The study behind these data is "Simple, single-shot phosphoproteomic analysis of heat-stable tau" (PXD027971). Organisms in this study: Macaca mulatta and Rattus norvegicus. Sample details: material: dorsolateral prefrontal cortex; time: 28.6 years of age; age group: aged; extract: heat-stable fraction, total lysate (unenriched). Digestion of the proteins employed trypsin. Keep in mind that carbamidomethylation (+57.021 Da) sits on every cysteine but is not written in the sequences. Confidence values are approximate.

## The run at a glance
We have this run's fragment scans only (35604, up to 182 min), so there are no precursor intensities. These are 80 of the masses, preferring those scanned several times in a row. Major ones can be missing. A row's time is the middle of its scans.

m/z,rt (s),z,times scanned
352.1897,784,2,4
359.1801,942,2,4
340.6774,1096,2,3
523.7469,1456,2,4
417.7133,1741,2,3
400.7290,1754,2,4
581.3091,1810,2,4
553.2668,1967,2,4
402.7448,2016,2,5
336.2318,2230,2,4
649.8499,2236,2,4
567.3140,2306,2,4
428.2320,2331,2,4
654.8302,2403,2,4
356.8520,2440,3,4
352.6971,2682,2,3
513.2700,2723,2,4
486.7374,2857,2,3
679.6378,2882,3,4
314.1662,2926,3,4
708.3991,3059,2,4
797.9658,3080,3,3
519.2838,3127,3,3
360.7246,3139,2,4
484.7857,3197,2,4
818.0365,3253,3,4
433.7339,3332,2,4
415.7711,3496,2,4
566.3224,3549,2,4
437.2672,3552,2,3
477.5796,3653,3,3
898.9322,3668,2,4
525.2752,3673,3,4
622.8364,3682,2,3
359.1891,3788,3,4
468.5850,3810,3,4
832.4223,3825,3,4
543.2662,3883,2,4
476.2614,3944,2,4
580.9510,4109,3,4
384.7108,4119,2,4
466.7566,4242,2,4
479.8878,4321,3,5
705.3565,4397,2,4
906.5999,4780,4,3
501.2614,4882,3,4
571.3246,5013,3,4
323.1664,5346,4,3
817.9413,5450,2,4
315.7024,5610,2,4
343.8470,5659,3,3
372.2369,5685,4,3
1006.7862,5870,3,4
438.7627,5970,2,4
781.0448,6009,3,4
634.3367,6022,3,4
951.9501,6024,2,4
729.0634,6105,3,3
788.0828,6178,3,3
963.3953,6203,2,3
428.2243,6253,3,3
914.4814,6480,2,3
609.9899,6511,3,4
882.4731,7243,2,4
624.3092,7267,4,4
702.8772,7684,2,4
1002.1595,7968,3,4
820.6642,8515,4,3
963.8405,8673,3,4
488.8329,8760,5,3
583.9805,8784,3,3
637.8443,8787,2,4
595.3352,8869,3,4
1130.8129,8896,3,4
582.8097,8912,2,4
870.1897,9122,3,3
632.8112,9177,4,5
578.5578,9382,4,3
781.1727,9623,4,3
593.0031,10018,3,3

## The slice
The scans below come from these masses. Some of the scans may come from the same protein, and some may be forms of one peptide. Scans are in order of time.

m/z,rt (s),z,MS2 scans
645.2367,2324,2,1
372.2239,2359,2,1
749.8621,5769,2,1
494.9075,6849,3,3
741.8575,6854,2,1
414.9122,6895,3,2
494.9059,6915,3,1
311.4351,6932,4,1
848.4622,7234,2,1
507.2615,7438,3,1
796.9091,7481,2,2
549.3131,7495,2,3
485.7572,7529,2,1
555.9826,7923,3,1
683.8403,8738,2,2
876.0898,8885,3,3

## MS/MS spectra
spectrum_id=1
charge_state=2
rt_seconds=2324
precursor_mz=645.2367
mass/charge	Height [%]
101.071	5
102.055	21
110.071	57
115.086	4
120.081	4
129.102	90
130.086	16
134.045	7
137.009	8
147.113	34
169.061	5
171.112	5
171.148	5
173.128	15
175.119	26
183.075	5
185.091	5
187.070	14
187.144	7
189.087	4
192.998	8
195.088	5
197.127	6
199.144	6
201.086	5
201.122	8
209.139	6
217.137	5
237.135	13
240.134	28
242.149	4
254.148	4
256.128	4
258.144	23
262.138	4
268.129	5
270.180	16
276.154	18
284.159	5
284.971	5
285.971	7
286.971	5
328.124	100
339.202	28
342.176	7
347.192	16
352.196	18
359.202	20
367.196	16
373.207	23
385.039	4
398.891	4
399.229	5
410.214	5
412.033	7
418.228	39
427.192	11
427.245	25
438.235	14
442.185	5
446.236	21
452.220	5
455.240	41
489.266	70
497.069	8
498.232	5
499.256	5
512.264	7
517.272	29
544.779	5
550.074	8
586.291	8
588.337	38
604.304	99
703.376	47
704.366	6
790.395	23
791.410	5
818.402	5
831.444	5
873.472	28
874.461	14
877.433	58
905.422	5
Ion assignments: none
First choice: no peptide assigned

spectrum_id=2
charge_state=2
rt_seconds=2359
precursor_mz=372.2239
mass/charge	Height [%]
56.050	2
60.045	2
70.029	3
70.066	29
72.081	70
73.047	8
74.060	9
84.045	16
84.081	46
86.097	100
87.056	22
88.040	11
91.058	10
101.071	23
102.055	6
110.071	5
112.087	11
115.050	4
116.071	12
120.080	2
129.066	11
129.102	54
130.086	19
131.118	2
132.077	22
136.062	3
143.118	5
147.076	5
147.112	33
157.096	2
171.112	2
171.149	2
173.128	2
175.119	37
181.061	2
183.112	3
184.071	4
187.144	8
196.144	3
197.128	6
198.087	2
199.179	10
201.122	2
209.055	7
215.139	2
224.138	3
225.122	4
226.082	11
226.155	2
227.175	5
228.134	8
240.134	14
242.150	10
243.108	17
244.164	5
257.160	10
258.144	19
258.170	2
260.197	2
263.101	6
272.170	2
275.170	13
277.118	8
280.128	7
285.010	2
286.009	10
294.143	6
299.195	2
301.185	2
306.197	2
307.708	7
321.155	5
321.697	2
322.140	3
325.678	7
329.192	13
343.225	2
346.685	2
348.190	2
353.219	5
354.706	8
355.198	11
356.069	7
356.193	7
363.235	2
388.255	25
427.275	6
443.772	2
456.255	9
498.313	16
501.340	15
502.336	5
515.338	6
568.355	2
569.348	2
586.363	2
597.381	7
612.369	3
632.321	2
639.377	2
Ion assignments: y1 +K = 147.11 | y2 +I = 260.20 | y4 +GA = 388.26 | y5 +I = 501.34 | b2 +NQ = 243.11 | b3 +I = 356.19 | y1-H2O = 129.10 | y1-NH3 = 130.09 | y6-NH3 = 612.37 | b2-NH3 = 226.08 | a1 = 87.06 | int. IGA = 242.15 | Imm-Q-NH3 = 84.05 | Imm-K-NH3 = 84.08 | Imm-L/I = 86.10 | Imm-Q = 101.07
First choice: NQIGAIK
Certainty: 0.75
Lower-ranked matches: anything else 0.25

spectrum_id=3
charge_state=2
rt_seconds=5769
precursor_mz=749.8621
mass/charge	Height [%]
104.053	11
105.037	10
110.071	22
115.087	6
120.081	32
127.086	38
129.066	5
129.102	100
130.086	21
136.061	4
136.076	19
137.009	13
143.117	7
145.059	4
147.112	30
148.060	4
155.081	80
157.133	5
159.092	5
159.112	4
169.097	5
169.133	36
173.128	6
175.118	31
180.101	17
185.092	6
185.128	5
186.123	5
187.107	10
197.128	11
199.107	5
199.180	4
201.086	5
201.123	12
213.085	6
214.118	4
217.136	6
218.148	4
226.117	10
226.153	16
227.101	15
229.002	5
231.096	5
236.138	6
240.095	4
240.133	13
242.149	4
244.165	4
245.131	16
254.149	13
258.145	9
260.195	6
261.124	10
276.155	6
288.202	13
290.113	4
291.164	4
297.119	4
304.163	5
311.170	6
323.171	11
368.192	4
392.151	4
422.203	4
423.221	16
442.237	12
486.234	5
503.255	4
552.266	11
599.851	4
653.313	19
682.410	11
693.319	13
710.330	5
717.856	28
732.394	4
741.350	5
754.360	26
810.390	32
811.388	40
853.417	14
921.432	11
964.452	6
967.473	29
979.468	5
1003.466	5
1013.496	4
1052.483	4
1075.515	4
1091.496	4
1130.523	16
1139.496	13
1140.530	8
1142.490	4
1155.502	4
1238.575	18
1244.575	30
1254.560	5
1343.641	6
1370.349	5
Ion assignments: y1 +K = 147.11 | y2 +E = 276.16 | y3 +F = 423.22 | y4 +E = 552.27 | y5 +T = 653.31 | y6 +T = 754.36 | y8 +NV = 967.47 | y9 +Y = 1130.52 | y10 +N = 1244.58 | y11 +V = 1343.64 | b2 +GP = 155.08 | b3 +V = 254.15 | b4 +N = 368.19 | y1-H2O = 129.10 | y1-NH3 = 130.09 | y2-H2O = 258.15 | b3-H2O = 236.14 | a2 = 127.09 | a3 = 226.15 | int. PVN = 311.17 | Imm-F = 120.08 | Imm-Y = 136.08
First choice: GPVNYNVTTEFEK selected as M+1
Certainty: 0.90
Lower-ranked matches: none close

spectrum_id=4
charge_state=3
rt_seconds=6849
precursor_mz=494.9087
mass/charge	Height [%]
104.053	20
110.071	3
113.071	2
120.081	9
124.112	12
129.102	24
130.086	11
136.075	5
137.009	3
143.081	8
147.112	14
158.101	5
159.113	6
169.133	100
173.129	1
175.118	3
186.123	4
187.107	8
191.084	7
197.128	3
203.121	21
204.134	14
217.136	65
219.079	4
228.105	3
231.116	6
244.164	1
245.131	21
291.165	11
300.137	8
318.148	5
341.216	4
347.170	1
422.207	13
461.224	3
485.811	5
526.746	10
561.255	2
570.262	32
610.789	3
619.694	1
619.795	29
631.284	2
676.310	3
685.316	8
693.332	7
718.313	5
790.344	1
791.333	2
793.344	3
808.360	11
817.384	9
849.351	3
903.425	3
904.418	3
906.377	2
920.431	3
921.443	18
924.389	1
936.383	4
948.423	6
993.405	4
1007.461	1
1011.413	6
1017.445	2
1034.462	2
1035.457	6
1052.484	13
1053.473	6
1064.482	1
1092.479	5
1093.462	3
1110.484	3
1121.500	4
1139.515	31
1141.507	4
Ion assignments: y1 +K = 147.11 | y2 +G = 204.13 | y3 +S = 291.17 | y4 +M = 422.21 | y6 +RD = 693.33 | y6 2+ = 347.17 | y7 +D = 808.36 | y8 +L = 921.44 | y8 2+ = 461.22 | y9 +M = 1052.48 | y9 2+ = 526.75 | y10 +S = 1139.52 | y10 2+ = 570.26 | y11 2+ +V = 619.80 | y12 2+ +M = 685.32 | b2 +LM = 245.13 | y1-H2O = 129.10 | y1-NH3 = 130.09 | y2-H2O = 186.12 | y2-NH3 = 187.11 | y6-NH3 = 676.31 | y7-H2O = 790.34 | y7-NH3 = 791.33 | y8-H2O = 903.43 | y8-NH3 = 904.42 | y9-NH3 = 1035.46 | y10-H2O = 1121.50 | y10-H2O 2+ = 561.26 | y11-H2O 2+ = 610.79 | b11-H2O 2+ = 631.28 | a2 = 217.14 | int. SM-CO = 191.08 | int. MV-CO = 203.12 | int. SM = 219.08 | int. MV = 231.12 | int. MVS-H2O = 300.14 | int. MVS = 318.15 | Imm-M = 104.05
First choice: LMVSMLDRDMSGK
Certainty: 0.99
Lower-ranked matches: none close

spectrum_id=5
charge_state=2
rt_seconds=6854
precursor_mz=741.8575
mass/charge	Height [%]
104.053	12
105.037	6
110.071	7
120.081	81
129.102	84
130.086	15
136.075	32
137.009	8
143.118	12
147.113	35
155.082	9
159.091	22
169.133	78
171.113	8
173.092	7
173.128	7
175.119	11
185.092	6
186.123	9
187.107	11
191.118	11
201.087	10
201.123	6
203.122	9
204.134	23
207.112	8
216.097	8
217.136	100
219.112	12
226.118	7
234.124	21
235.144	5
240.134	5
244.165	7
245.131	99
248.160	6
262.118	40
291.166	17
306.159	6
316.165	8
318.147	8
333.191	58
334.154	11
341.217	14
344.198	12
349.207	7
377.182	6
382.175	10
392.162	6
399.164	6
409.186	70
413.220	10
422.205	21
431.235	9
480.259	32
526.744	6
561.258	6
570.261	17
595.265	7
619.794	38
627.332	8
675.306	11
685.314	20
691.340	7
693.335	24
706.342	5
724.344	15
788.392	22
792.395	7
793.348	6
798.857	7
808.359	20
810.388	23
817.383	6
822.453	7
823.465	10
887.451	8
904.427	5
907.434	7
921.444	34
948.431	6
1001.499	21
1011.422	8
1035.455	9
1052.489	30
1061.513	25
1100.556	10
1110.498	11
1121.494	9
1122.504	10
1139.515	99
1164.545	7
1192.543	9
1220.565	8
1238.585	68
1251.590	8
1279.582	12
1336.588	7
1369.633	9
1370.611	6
The same neutral mass as scan 4, at another charge and at about the same time. The peaks in common include that scan's y7, y8, y9, y9 2+, y10, y10 2+, y11 2+ and y12 2+.
Ion assignments: y1 +K = 147.11 | y2 +G = 204.13 | y3 +S = 291.17 | y4 +M = 422.21 | y6 +RD = 693.34 | y7 +D = 808.36 | y8 +L = 921.44 | y9 +M = 1052.49 | y9 2+ = 526.74 | y10 +S = 1139.52 | y10 2+ = 570.26 | y11 +V = 1238.59 | y11 2+ = 619.79 | y12 +M = 1369.63 | y12 2+ = 685.31 | b2 +LM = 245.13 | b3 +V = 344.20 | b4 +S = 431.24 | b9 = 1061.51 | b10 +M = 1192.54 | b11 +S = 1279.58 | b12 +G = 1336.59 | y1-H2O = 129.10 | y1-NH3 = 130.09 | y2-H2O = 186.12 | y2-NH3 = 187.11 | y8-NH3 = 904.43 | y9-NH3 = 1035.46 | y10-H2O = 1121.49 | y10-NH3 = 1122.50 | y10-H2O 2+ = 561.26 | y11-H2O = 1220.57 | b4-H2O = 413.22 | a2 = 217.14 | a11 = 1251.59 | int. MVS = 318.15 | Imm-M = 104.05
First choice: LMVSMLDRDMSGK
Certainty: 0.99
Lower-ranked matches: none close

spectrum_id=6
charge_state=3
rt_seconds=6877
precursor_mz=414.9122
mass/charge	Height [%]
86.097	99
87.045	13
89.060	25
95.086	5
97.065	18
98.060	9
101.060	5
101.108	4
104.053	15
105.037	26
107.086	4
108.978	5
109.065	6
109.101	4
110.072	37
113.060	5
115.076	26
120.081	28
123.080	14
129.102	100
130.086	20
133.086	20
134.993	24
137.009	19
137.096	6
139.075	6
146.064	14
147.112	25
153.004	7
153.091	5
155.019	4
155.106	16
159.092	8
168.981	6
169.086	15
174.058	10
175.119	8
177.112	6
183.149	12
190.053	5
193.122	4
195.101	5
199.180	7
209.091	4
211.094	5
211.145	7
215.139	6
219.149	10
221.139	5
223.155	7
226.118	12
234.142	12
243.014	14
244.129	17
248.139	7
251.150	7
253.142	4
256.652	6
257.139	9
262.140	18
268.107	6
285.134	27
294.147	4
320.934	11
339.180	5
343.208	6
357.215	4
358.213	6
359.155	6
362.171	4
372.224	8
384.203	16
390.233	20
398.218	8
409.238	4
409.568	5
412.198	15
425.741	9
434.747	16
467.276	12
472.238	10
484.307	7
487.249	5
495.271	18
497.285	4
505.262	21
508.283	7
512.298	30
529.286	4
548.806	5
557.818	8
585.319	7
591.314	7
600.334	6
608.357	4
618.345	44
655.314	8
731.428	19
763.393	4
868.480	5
Ion assignments: y1 +K = 147.11 | y2 +D = 262.14 | y3 +K = 390.23 | y4 +D = 505.26 | y5 +L = 618.35 | y6 +I = 731.43 | y7 +H = 868.48 | y7 2+ = 434.75 | y8 2+ +F = 508.28 | y9 2+ +V = 557.82 | b4 = 512.30 | b4 2+ = 256.65 | b9 2+ = 548.81 | y1-H2O = 129.10 | y1-NH3 = 130.09 | y2-H2O = 244.13 | y3-H2O = 372.22 | y4-H2O = 487.25 | y5-H2O = 600.33 | y6-H2O 2+ = 357.22 | y7-H2O 2+ = 425.74 | b2-NH3 = 211.15 | b3-NH3 = 358.21 | b4-NH3 = 495.27 | b4-NH3 2+ = 248.14 | b5-NH3 = 608.36 | a1 = 101.11 | parent-NH3 3+ = 409.24 | int. HI-CO = 223.16 | int. HI = 251.15 | int. FH-CO = 257.14 | int. FH = 285.13 | int. DKD = 359.16 | int. VFH = 384.20 | int. FHI = 398.22 | int. LDKD = 472.24 | int. VFHI = 497.29 | Imm-L/I = 86.10 | Imm-H = 110.07 | Imm-F = 120.08
First choice: KVFHILDKDK
Certainty: 0.99
Lower-ranked matches: none close

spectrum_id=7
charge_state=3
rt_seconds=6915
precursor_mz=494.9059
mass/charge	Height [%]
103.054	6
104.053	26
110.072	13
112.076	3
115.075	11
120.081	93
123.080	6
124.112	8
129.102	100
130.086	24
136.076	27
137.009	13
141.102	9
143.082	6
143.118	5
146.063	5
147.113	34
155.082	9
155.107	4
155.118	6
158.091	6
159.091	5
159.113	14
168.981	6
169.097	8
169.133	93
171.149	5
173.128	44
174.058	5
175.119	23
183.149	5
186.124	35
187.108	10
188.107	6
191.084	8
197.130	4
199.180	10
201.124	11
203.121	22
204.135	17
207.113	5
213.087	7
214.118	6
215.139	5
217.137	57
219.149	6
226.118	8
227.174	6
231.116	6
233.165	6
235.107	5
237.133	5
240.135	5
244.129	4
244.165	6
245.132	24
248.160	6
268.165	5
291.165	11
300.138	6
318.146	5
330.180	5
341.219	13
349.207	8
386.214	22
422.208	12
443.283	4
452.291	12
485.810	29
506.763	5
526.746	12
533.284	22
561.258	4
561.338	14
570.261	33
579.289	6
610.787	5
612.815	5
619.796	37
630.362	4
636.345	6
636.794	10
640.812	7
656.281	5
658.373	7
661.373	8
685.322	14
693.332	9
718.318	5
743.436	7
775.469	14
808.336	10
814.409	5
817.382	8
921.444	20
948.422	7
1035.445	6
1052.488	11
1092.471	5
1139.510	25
Same neutral mass as scan 5, in a different charge state. Shared peaks include scan 5's y6, y8, y9, y9 2+, y10, y10 2+, y11 2+ and y12 2+.
Ion assignments: y1 +K = 147.11 | y2 +G = 204.14 | y3 +S = 291.17 | y4 +M = 422.21 | y6 +RD = 693.33 | y8 +LD = 921.44 | y9 +M = 1052.49 | y9 2+ = 526.75 | y10 +S = 1139.51 | y10 2+ = 570.26 | y11 2+ +V = 619.80 | y12 2+ +M = 685.32 | b2 +LM = 245.13 | y1-H2O = 129.10 | y1-NH3 = 130.09 | y2-H2O = 186.12 | y2-NH3 = 187.11 | y10-H2O 2+ = 561.26 | y11-H2O 2+ = 610.79 | a2 = 217.14 | int. MVS-H2O = 300.14 | int. MVS = 318.15 | Imm-M = 104.05
First choice: LMVSMLDRDMSGK
Certainty: 0.90
Lower-ranked matches: none close

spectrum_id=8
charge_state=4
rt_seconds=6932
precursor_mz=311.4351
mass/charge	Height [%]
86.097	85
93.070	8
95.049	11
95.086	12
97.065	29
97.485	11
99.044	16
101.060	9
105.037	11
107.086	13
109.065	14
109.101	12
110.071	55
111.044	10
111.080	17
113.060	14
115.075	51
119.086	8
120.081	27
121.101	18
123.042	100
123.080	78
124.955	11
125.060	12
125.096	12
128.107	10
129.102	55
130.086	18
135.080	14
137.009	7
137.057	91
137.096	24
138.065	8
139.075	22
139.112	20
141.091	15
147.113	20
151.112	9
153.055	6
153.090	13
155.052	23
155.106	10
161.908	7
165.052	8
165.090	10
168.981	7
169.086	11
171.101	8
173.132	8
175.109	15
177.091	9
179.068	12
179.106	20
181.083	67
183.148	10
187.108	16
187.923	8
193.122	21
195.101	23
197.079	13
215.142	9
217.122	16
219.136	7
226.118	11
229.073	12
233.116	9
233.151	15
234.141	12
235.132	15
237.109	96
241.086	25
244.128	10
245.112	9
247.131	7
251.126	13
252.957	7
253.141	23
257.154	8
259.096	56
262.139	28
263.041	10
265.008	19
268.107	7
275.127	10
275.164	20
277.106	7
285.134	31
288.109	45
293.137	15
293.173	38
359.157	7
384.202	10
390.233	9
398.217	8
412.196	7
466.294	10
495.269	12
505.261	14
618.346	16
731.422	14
Same neutral mass as scan 6, at another charge. Shared peaks include scan 6's y1, y2, y3, y4, y5 and y6.
Ion assignments: y1 +K = 147.11 | y2 +D = 262.14 | y3 +K = 390.23 | y4 +D = 505.26 | y5 +L = 618.35 | y6 +I = 731.42 | y1-H2O = 129.10 | y1-NH3 = 130.09 | y2-H2O = 244.13 | y2-NH3 = 245.11 | y3-NH3 2+ = 187.11 | b4-NH3 = 495.27 | Imm-L/I = 86.10 | Imm-H = 110.07 | Imm-F = 120.08
First choice: KVFHILDKDK
Certainty: 0.99
Lower-ranked matches: none close

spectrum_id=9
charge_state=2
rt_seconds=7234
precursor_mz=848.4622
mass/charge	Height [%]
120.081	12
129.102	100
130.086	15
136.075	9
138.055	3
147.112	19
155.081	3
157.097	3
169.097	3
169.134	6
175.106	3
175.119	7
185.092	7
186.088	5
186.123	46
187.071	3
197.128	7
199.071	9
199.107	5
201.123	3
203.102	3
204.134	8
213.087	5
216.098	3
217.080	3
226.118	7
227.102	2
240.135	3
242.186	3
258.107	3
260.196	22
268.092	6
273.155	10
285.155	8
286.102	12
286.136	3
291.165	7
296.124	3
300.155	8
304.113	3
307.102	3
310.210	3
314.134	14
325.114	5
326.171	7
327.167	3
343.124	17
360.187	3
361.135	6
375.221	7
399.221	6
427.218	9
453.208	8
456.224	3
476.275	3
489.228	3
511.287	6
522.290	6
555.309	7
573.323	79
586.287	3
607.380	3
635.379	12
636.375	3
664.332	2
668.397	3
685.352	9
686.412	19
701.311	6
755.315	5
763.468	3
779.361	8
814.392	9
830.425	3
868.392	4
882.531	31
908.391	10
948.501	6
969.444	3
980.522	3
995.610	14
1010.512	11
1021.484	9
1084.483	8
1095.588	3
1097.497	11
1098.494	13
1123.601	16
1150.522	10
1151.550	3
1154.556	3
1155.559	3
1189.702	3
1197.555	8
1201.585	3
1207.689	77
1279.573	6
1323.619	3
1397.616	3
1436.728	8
Ion assignments: y1 +K = 147.11 | y2 +L = 260.20 | y3 +D = 375.22 | y4 +T = 476.28 | y5 +P = 573.32 | y6 +L = 686.41 | y8 +PV = 882.53 | y9 +L = 995.61 | y11 +PD = 1207.69 | y12 2+ +K = 668.40 | b2 +[Acetyl]-SS = 217.08 | b3 +S = 304.11 | b4 +G = 361.14 | b5 +K = 489.23 | b6 +P = 586.29 | b7 +D = 701.31 | b8 +L = 814.39 | b9 2+ +P = 456.22 | b10 +V = 1010.51 | b11 +L = 1123.60 | b14 +PTD = 1436.73 | y1-H2O = 129.10 | y1-NH3 = 130.09 | y2-H2O = 242.19 | y5-H2O = 555.31 | y11-H2O = 1189.70 | b2-H2O = 199.07 | b3-H2O = 286.10 | b4-H2O = 343.12 | int. PV-CO = 169.13 | int. PD-CO = 185.09 | int. GK = 186.12 | int. PV = 197.13 | int. PT = 199.11 | int. PD = 213.09 | int. SGK = 273.16 | int. PTD-H2O = 296.12 | int. LPV = 310.21 | int. PTD = 314.13 | int. PDL = 326.17 | int. SSGK = 360.19 | int. LPTD = 427.22 | int. PDLPV = 522.29 | int. PDLPVL = 635.38
First choice: [Acetyl]-SSSGKPDLPVLPTDLK
Certainty: 0.99
Lower-ranked matches: none close
Probable second peptide in the scan: TTTNEELEDMLESGK (2+), giving b2 = 203.10 | y2 = 204.13 | y3 = 291.17 | y6 = 664.33 | y7 = 779.36 | y9 = 1021.48 | y10 = 1150.52 | y11 = 1279.57

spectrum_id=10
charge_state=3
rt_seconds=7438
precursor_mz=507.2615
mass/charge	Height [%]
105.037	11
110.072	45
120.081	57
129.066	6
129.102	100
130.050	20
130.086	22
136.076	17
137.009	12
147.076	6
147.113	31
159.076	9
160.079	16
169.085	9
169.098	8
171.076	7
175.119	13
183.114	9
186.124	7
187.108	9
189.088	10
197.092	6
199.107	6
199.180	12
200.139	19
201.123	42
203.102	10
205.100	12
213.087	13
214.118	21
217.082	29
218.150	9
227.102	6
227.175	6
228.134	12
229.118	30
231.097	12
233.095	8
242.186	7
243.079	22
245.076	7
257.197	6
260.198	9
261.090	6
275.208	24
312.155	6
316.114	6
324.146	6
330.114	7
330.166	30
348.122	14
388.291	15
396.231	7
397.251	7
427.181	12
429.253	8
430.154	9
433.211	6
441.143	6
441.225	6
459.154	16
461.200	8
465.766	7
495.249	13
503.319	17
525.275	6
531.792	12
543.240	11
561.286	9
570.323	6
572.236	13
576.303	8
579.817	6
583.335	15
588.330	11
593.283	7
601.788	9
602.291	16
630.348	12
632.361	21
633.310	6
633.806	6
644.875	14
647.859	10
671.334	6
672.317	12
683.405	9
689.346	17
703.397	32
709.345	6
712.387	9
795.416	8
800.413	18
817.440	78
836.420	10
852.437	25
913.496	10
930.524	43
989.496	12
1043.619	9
Ion assignments: y1 +K = 147.11 | y2 +K = 275.21 | y3 +I = 388.29 | y4 +D = 503.32 | y5 +E = 632.36 | y6 +A = 703.40 | y7 +N = 817.44 | y8 +L = 930.52 | y8 2+ = 465.77 | y10 2+ +DL = 579.82 | y11 2+ +T = 630.35 | b1 +[Acetyl]-S = 130.05 | b2 +M = 261.09 | y1-H2O = 129.10 | y1-NH3 = 130.09 | y2-H2O = 257.20 | y7-NH3 = 800.41 | y8-NH3 = 913.50 | b2-H2O = 243.08 | b4-H2O = 459.15 | b5-H2O = 572.24 | a2 = 233.10 | int. TDL-H2O = 312.16 | int. AED = 316.11 | int. MTD-H2O = 330.11 | int. TDL = 330.17 | int. MTD = 348.12 | int. NAED = 430.15
First choice: [Acetyl]-SMTDLLNAEDIKK
Certainty: 0.99
Lower-ranked matches: none close
Probable second peptide in the scan: VNIDAPDVDVHGPDWHLK (4+), giving b2 = 214.12 | y2 = 260.20 | y4 = 583.34 | y6 = 795.42 | y7 = 852.44 | y8 = 989.50

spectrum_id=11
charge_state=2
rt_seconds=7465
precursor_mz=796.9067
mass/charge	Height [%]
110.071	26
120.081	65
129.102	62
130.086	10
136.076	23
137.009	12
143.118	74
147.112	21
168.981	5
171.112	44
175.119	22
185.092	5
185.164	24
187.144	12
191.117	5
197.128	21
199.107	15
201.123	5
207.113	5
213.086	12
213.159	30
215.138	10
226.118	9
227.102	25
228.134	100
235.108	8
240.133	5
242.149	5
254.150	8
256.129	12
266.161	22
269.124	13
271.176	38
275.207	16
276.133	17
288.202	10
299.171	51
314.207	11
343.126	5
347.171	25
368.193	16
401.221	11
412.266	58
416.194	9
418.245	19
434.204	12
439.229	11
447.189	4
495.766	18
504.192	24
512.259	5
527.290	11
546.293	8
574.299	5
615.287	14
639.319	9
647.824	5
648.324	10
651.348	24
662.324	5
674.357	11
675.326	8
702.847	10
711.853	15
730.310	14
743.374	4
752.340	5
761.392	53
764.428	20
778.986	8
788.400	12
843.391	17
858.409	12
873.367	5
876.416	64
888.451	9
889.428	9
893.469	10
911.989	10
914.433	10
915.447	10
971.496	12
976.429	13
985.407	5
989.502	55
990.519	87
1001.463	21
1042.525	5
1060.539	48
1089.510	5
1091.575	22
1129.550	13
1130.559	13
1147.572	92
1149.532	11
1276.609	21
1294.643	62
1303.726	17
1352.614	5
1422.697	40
Ion assignments: y1 +K = 147.11 | y2 +K = 275.21 | y3 +H = 412.27 | y4 +D = 527.29 | y5 +F = 674.36 | y6 +S = 761.39 | y7 +D = 876.42 | y8 +I = 989.50 | y9 +A = 1060.54 | y10 +S = 1147.57 | y11 +F = 1294.64 | y11 2+ = 647.82 | y13 +GA = 1422.70 | y13 2+ = 711.85 | b2 +AV = 171.11 | b3 +G = 228.13 | b4 +A = 299.17 | y1-H2O = 129.10 | y1-NH3 = 130.09 | y7-H2O = 858.41 | y8-H2O = 971.50 | y9-H2O = 1042.53 | y13-H2O 2+ = 702.85 | a2 = 143.12 | a4 = 271.18 | int. FS-CO = 207.11 | int. FS = 235.11 | int. HK = 266.16 | int. GAF = 276.13 | Imm-H = 110.07 | Imm-F = 120.08
First choice: AVGAFSAIDSFDHKK
Certainty: 0.99
Lower-ranked matches: none close

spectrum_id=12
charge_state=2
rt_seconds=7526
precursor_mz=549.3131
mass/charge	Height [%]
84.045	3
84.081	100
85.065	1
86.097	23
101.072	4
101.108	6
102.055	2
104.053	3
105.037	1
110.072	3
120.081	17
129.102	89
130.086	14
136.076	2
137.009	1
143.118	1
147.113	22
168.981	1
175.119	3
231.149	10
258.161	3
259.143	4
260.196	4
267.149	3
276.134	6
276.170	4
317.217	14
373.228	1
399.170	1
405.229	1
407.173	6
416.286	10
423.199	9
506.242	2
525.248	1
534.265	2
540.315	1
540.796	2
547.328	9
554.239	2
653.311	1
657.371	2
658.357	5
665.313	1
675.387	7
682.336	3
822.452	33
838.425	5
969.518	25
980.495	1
Ion assignments: y1 +K = 147.11 | y2 +L = 260.20 | y3 +G = 317.22 | y4 +V = 416.29 | y5 +M = 547.33 | y6 +Q = 675.39 | y7 +F = 822.45 | y8 +F = 969.52 | b2 +KF = 276.17 | b5 +FQM = 682.34 | b7 +VG = 838.43 | y1-H2O = 129.10 | y1-NH3 = 130.09 | y6-NH3 = 658.36 | b2-H2O = 258.16 | b2-NH3 = 259.14 | b3-H2O = 405.23 | b4-NH3 = 534.27 | b4-H2O 2+ = 267.15 | b5-NH3 = 665.31 | a1 = 101.11 | parent-NH3 2+ = 540.80 | int. FQ = 276.13 | int. FQM = 407.17 | int. FFQ = 423.20 | int. FQMV = 506.24 | int. FFQM = 554.24 | Imm-Q-NH3 = 84.05 | Imm-K-NH3 = 84.08 | Imm-L/I = 86.10 | Imm-Q = 101.07 | Imm-M = 104.05 | Imm-F = 120.08
First choice: KFFQMVGLK
Certainty: 0.99
Lower-ranked matches: none close

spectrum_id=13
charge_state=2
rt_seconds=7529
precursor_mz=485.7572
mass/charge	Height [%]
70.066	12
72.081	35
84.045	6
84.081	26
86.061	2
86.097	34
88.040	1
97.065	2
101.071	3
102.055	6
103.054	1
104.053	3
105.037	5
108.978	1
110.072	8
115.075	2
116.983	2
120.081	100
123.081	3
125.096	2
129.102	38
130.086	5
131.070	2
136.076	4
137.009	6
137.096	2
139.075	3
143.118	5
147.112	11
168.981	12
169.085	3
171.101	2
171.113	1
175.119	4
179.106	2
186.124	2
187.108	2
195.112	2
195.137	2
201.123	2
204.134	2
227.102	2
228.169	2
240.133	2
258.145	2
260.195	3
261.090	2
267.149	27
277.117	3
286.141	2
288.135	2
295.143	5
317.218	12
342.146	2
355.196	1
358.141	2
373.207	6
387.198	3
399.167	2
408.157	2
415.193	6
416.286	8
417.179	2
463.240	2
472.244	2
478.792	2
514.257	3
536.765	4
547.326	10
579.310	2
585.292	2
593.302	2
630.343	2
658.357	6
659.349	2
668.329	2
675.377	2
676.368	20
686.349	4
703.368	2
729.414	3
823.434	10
Against scan 12, the neutral mass is about 127.11 Da lighter. Shared peaks include scan 12's y1, y2, y3, y4 and y5.
Ion assignments: y1 +K = 147.11 | y2 +L = 260.20 | y3 +G = 317.22 | y4 +V = 416.29 | y5 +M = 547.33 | y6 +Q[Deamidated] = 676.37 | y7 +F = 823.43 | b2 +FF = 295.14 | y1-H2O = 129.10 | y1-NH3 = 130.09 | a2 = 267.15 | int. GL-CO = 143.12 | int. GL = 171.11 | int. Q[Deamidated]M = 261.09 | int. FQ[Deamidated] = 277.12 | int. MVG = 288.14 | int. FQ[Deamidated]M = 408.16 | int. Q[Deamidated]MVG = 417.18 | Imm-V = 72.08 | Imm-K-NH3 = 84.08 | Imm-L/I = 86.10 | Imm-M = 104.05 | Imm-F = 120.08
First choice: FFQ[Deamidated]MVGLK
Certainty: 0.99
Lower-ranked matches: none close

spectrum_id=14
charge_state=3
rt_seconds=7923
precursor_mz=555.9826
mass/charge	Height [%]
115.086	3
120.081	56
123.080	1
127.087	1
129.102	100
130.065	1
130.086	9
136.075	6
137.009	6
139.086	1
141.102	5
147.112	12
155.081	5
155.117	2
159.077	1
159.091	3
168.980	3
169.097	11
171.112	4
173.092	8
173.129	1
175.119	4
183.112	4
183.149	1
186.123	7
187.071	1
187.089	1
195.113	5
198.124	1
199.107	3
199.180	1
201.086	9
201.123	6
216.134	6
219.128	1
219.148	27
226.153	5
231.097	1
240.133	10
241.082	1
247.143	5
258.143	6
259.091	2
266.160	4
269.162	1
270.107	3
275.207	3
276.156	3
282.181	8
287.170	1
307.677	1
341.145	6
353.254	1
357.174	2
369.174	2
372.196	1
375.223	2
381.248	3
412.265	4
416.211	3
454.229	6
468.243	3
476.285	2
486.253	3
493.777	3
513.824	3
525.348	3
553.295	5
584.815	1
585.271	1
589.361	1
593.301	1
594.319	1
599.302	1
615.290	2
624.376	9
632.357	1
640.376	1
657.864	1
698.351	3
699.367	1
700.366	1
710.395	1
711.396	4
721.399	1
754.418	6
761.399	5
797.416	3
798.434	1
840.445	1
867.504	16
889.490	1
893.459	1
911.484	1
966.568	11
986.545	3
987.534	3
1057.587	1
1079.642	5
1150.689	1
Ion assignments: y1 +K = 147.11 | y2 +K = 275.21 | y3 +H = 412.27 | y4 +I = 525.35 | y5 +D = 640.38 | y6 +N = 754.42 | y7 +L = 867.50 | y8 +V = 966.57 | y10 +AL = 1150.69 | y11 2+ +P = 624.38 | y13 2+ +GD = 710.40 | b2 +FV = 247.14 | b7 = 700.37 | y1-H2O = 129.10 | y1-NH3 = 130.09 | y3-NH3 2+ = 198.12 | a2 = 219.15 | int. GDP = 270.11 | int. PAL = 282.18 | int. GDPA = 341.15 | int. VGDP = 369.17 | int. PALV = 381.25 | Imm-F = 120.08
First choice: FVGDPALVLNDIHKK
Certainty: 0.99
Lower-ranked matches: none close

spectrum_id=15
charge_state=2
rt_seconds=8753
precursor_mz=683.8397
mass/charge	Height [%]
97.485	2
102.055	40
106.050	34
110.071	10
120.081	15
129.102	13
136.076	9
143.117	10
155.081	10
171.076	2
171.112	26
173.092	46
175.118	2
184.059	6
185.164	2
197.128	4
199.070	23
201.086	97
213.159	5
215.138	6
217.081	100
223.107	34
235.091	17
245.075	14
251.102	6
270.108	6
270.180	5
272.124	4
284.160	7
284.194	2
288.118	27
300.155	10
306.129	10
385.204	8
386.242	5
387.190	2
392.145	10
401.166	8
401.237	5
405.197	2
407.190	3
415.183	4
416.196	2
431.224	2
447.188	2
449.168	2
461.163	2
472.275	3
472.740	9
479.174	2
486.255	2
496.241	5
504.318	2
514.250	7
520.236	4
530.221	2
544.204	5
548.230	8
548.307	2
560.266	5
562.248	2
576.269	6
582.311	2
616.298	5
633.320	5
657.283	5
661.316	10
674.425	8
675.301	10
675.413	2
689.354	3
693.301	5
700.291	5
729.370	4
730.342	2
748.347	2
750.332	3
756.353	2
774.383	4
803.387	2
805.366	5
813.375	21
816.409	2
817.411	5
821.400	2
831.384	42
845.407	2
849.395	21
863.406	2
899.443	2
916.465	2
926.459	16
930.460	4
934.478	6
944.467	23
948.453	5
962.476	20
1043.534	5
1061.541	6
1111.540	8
Ion assignments: y1 +S = 106.05 | y2 +E = 235.09 | y3 +A = 306.13 | y4 +V = 405.20 | b2 +IG = 171.11 | b3 +V = 270.18 | b4 +D = 385.20 | b5 +E = 514.25 | b6 +F = 661.32 | b7 +S = 748.35 | b8 +T = 849.40 | b9 +L = 962.48 | b10 +V = 1061.54 | y2-H2O = 217.08 | y3-H2O = 288.12 | y4-H2O = 387.19 | b5-H2O = 496.24 | b7-H2O = 730.34 | b8-H2O = 831.38 | b9-H2O = 944.47 | b10-H2O = 1043.53 | a2 = 143.12 | a5 = 486.26 | a6 = 633.32 | a8 = 821.40 | a9 = 934.48 | int. GVD = 272.12 | int. LVA = 284.19 | int. VAE = 300.16 | int. DEF = 392.15 | int. GVDE = 401.17 | int. STLV = 401.24 | int. DEFS = 479.17 | Imm-E = 102.06 | Imm-F = 120.08
First choice: IGVDEFSTLVAES
Certainty: 0.99
Lower-ranked matches: none close

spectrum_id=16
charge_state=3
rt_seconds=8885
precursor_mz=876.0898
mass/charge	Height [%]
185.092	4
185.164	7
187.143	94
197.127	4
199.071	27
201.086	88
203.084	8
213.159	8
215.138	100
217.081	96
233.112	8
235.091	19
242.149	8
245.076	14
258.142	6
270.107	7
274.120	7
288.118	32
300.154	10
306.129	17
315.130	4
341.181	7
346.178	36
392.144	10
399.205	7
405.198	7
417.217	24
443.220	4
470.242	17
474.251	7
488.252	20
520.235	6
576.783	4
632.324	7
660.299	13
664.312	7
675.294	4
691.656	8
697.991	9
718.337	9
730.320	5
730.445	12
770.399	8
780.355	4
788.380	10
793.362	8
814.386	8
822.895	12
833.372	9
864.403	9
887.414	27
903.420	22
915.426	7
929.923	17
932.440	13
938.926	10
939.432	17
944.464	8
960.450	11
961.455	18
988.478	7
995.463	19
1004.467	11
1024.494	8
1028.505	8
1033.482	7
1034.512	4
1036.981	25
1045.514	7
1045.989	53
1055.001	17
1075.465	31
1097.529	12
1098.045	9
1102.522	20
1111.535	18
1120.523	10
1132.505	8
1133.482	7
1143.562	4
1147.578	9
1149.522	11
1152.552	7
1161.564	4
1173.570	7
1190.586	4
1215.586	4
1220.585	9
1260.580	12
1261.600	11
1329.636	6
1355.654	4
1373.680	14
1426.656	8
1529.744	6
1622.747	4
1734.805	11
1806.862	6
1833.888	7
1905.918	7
Against scan 15, this peptide measures about 1259.58 Da heavier. The peaks in common include scan 15's y2, y3 and y4. Shifted by that mass: scan 15's b3 to 1529.74 (b16 here).
Ion assignments: y2 +ES = 235.09 | y3 +A = 306.13 | y4 +V = 405.20 | b2 +TL = 215.14 | b3 +M = 346.18 | b4 +A = 417.22 | b5 +A = 488.25 | b7 +GD = 660.30 | b9 +KD = 903.42 | b10 +G = 960.45 | b11 +D = 1075.47 | b12 +G = 1132.51 | b13 +K = 1260.58 | b14 +I = 1373.68 | b16 +GV = 1529.74 | b17 2+ +D = 822.90 | b18 2+ +E = 887.41 | b20 2+ +FS = 1004.47 | b21 2+ +T = 1055.00 | b22 2+ +L = 1111.54 | y2-H2O = 217.08 | y3-H2O = 288.12 | b2-H2O = 197.13 | b4-H2O = 399.21 | b5-H2O = 470.24 | b8-H2O = 770.40 | b14-H2O = 1355.65 | b17-NH3 2+ = 814.39 | b20-H2O 2+ = 995.46 | b21-H2O 2+ = 1045.99 | b22-H2O 2+ = 1102.52 | b23-NH3 2+ = 1152.55 | a2 = 187.14 | int. LV-CO = 185.16 | int. AE = 201.09 | int. MA = 203.08 | int. LV = 213.16 | int. DE = 245.08 | int. MAA = 274.12 | int. VAE = 300.15 | int. AAGD = 315.13 | int. DEF = 392.14
First choice: TLMAAGDKDGDGKIGVDEFSTLVAES
Certainty: 0.99
Lower-ranked matches: none close

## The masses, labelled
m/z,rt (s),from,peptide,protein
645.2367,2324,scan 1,no label,-
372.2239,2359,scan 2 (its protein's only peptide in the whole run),NQIGAIK (uncertain),"RNA-directed DNA polymerase (A0A5F8ABJ0), if the peptide is right (rests on one peptide)"
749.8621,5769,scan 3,GPVNYNVTTEFEK selected as M+1,-
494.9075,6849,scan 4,LMVSMLDRDMSGK,SRI
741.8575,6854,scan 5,LMVSMLDRDMSGK,SRI
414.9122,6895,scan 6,KVFHILDKDK,Parvalbumin (A0A8J8YLY9)
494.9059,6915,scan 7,LMVSMLDRDMSGK,SRI
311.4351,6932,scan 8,KVFHILDKDK,Parvalbumin (A0A8J8YLY9)
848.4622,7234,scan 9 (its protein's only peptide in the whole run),[Acetyl]-SSSGKPDLPVLPTDLK,aldehyde dehydrogenase (NAD(+)) (A0A8J8XYL5) (rests on one peptide)
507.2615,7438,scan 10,[Acetyl]-SMTDLLNAEDIKK,Parvalbumin (A0A8J8YLY9)
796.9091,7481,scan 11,AVGAFSAIDSFDHKK,Parvalbumin (A0A8J8YLY9)
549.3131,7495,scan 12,KFFQMVGLK,Parvalbumin (A0A8J8YLY9)
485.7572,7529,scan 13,FFQ[Deamidated]MVGLK,Parvalbumin (A0A8J8YLY9)
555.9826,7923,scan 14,FVGDPALVLNDIHKK,DAG1
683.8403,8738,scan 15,IGVDEFSTLVAES,Parvalbumin (A0A8J8YLY9)
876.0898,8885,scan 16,TLMAAGDKDGDGKIGVDEFSTLVAES,Parvalbumin (A0A8J8YLY9)

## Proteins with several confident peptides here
- Scans 6, 8, 10, 11, 12, 13, 15 and 16: 7 peptides of Parvalbumin (EGK_02999, A0A8J8YLY9). These scans cover residues 2-37, 46-55 and 85-110 of its 110 residues.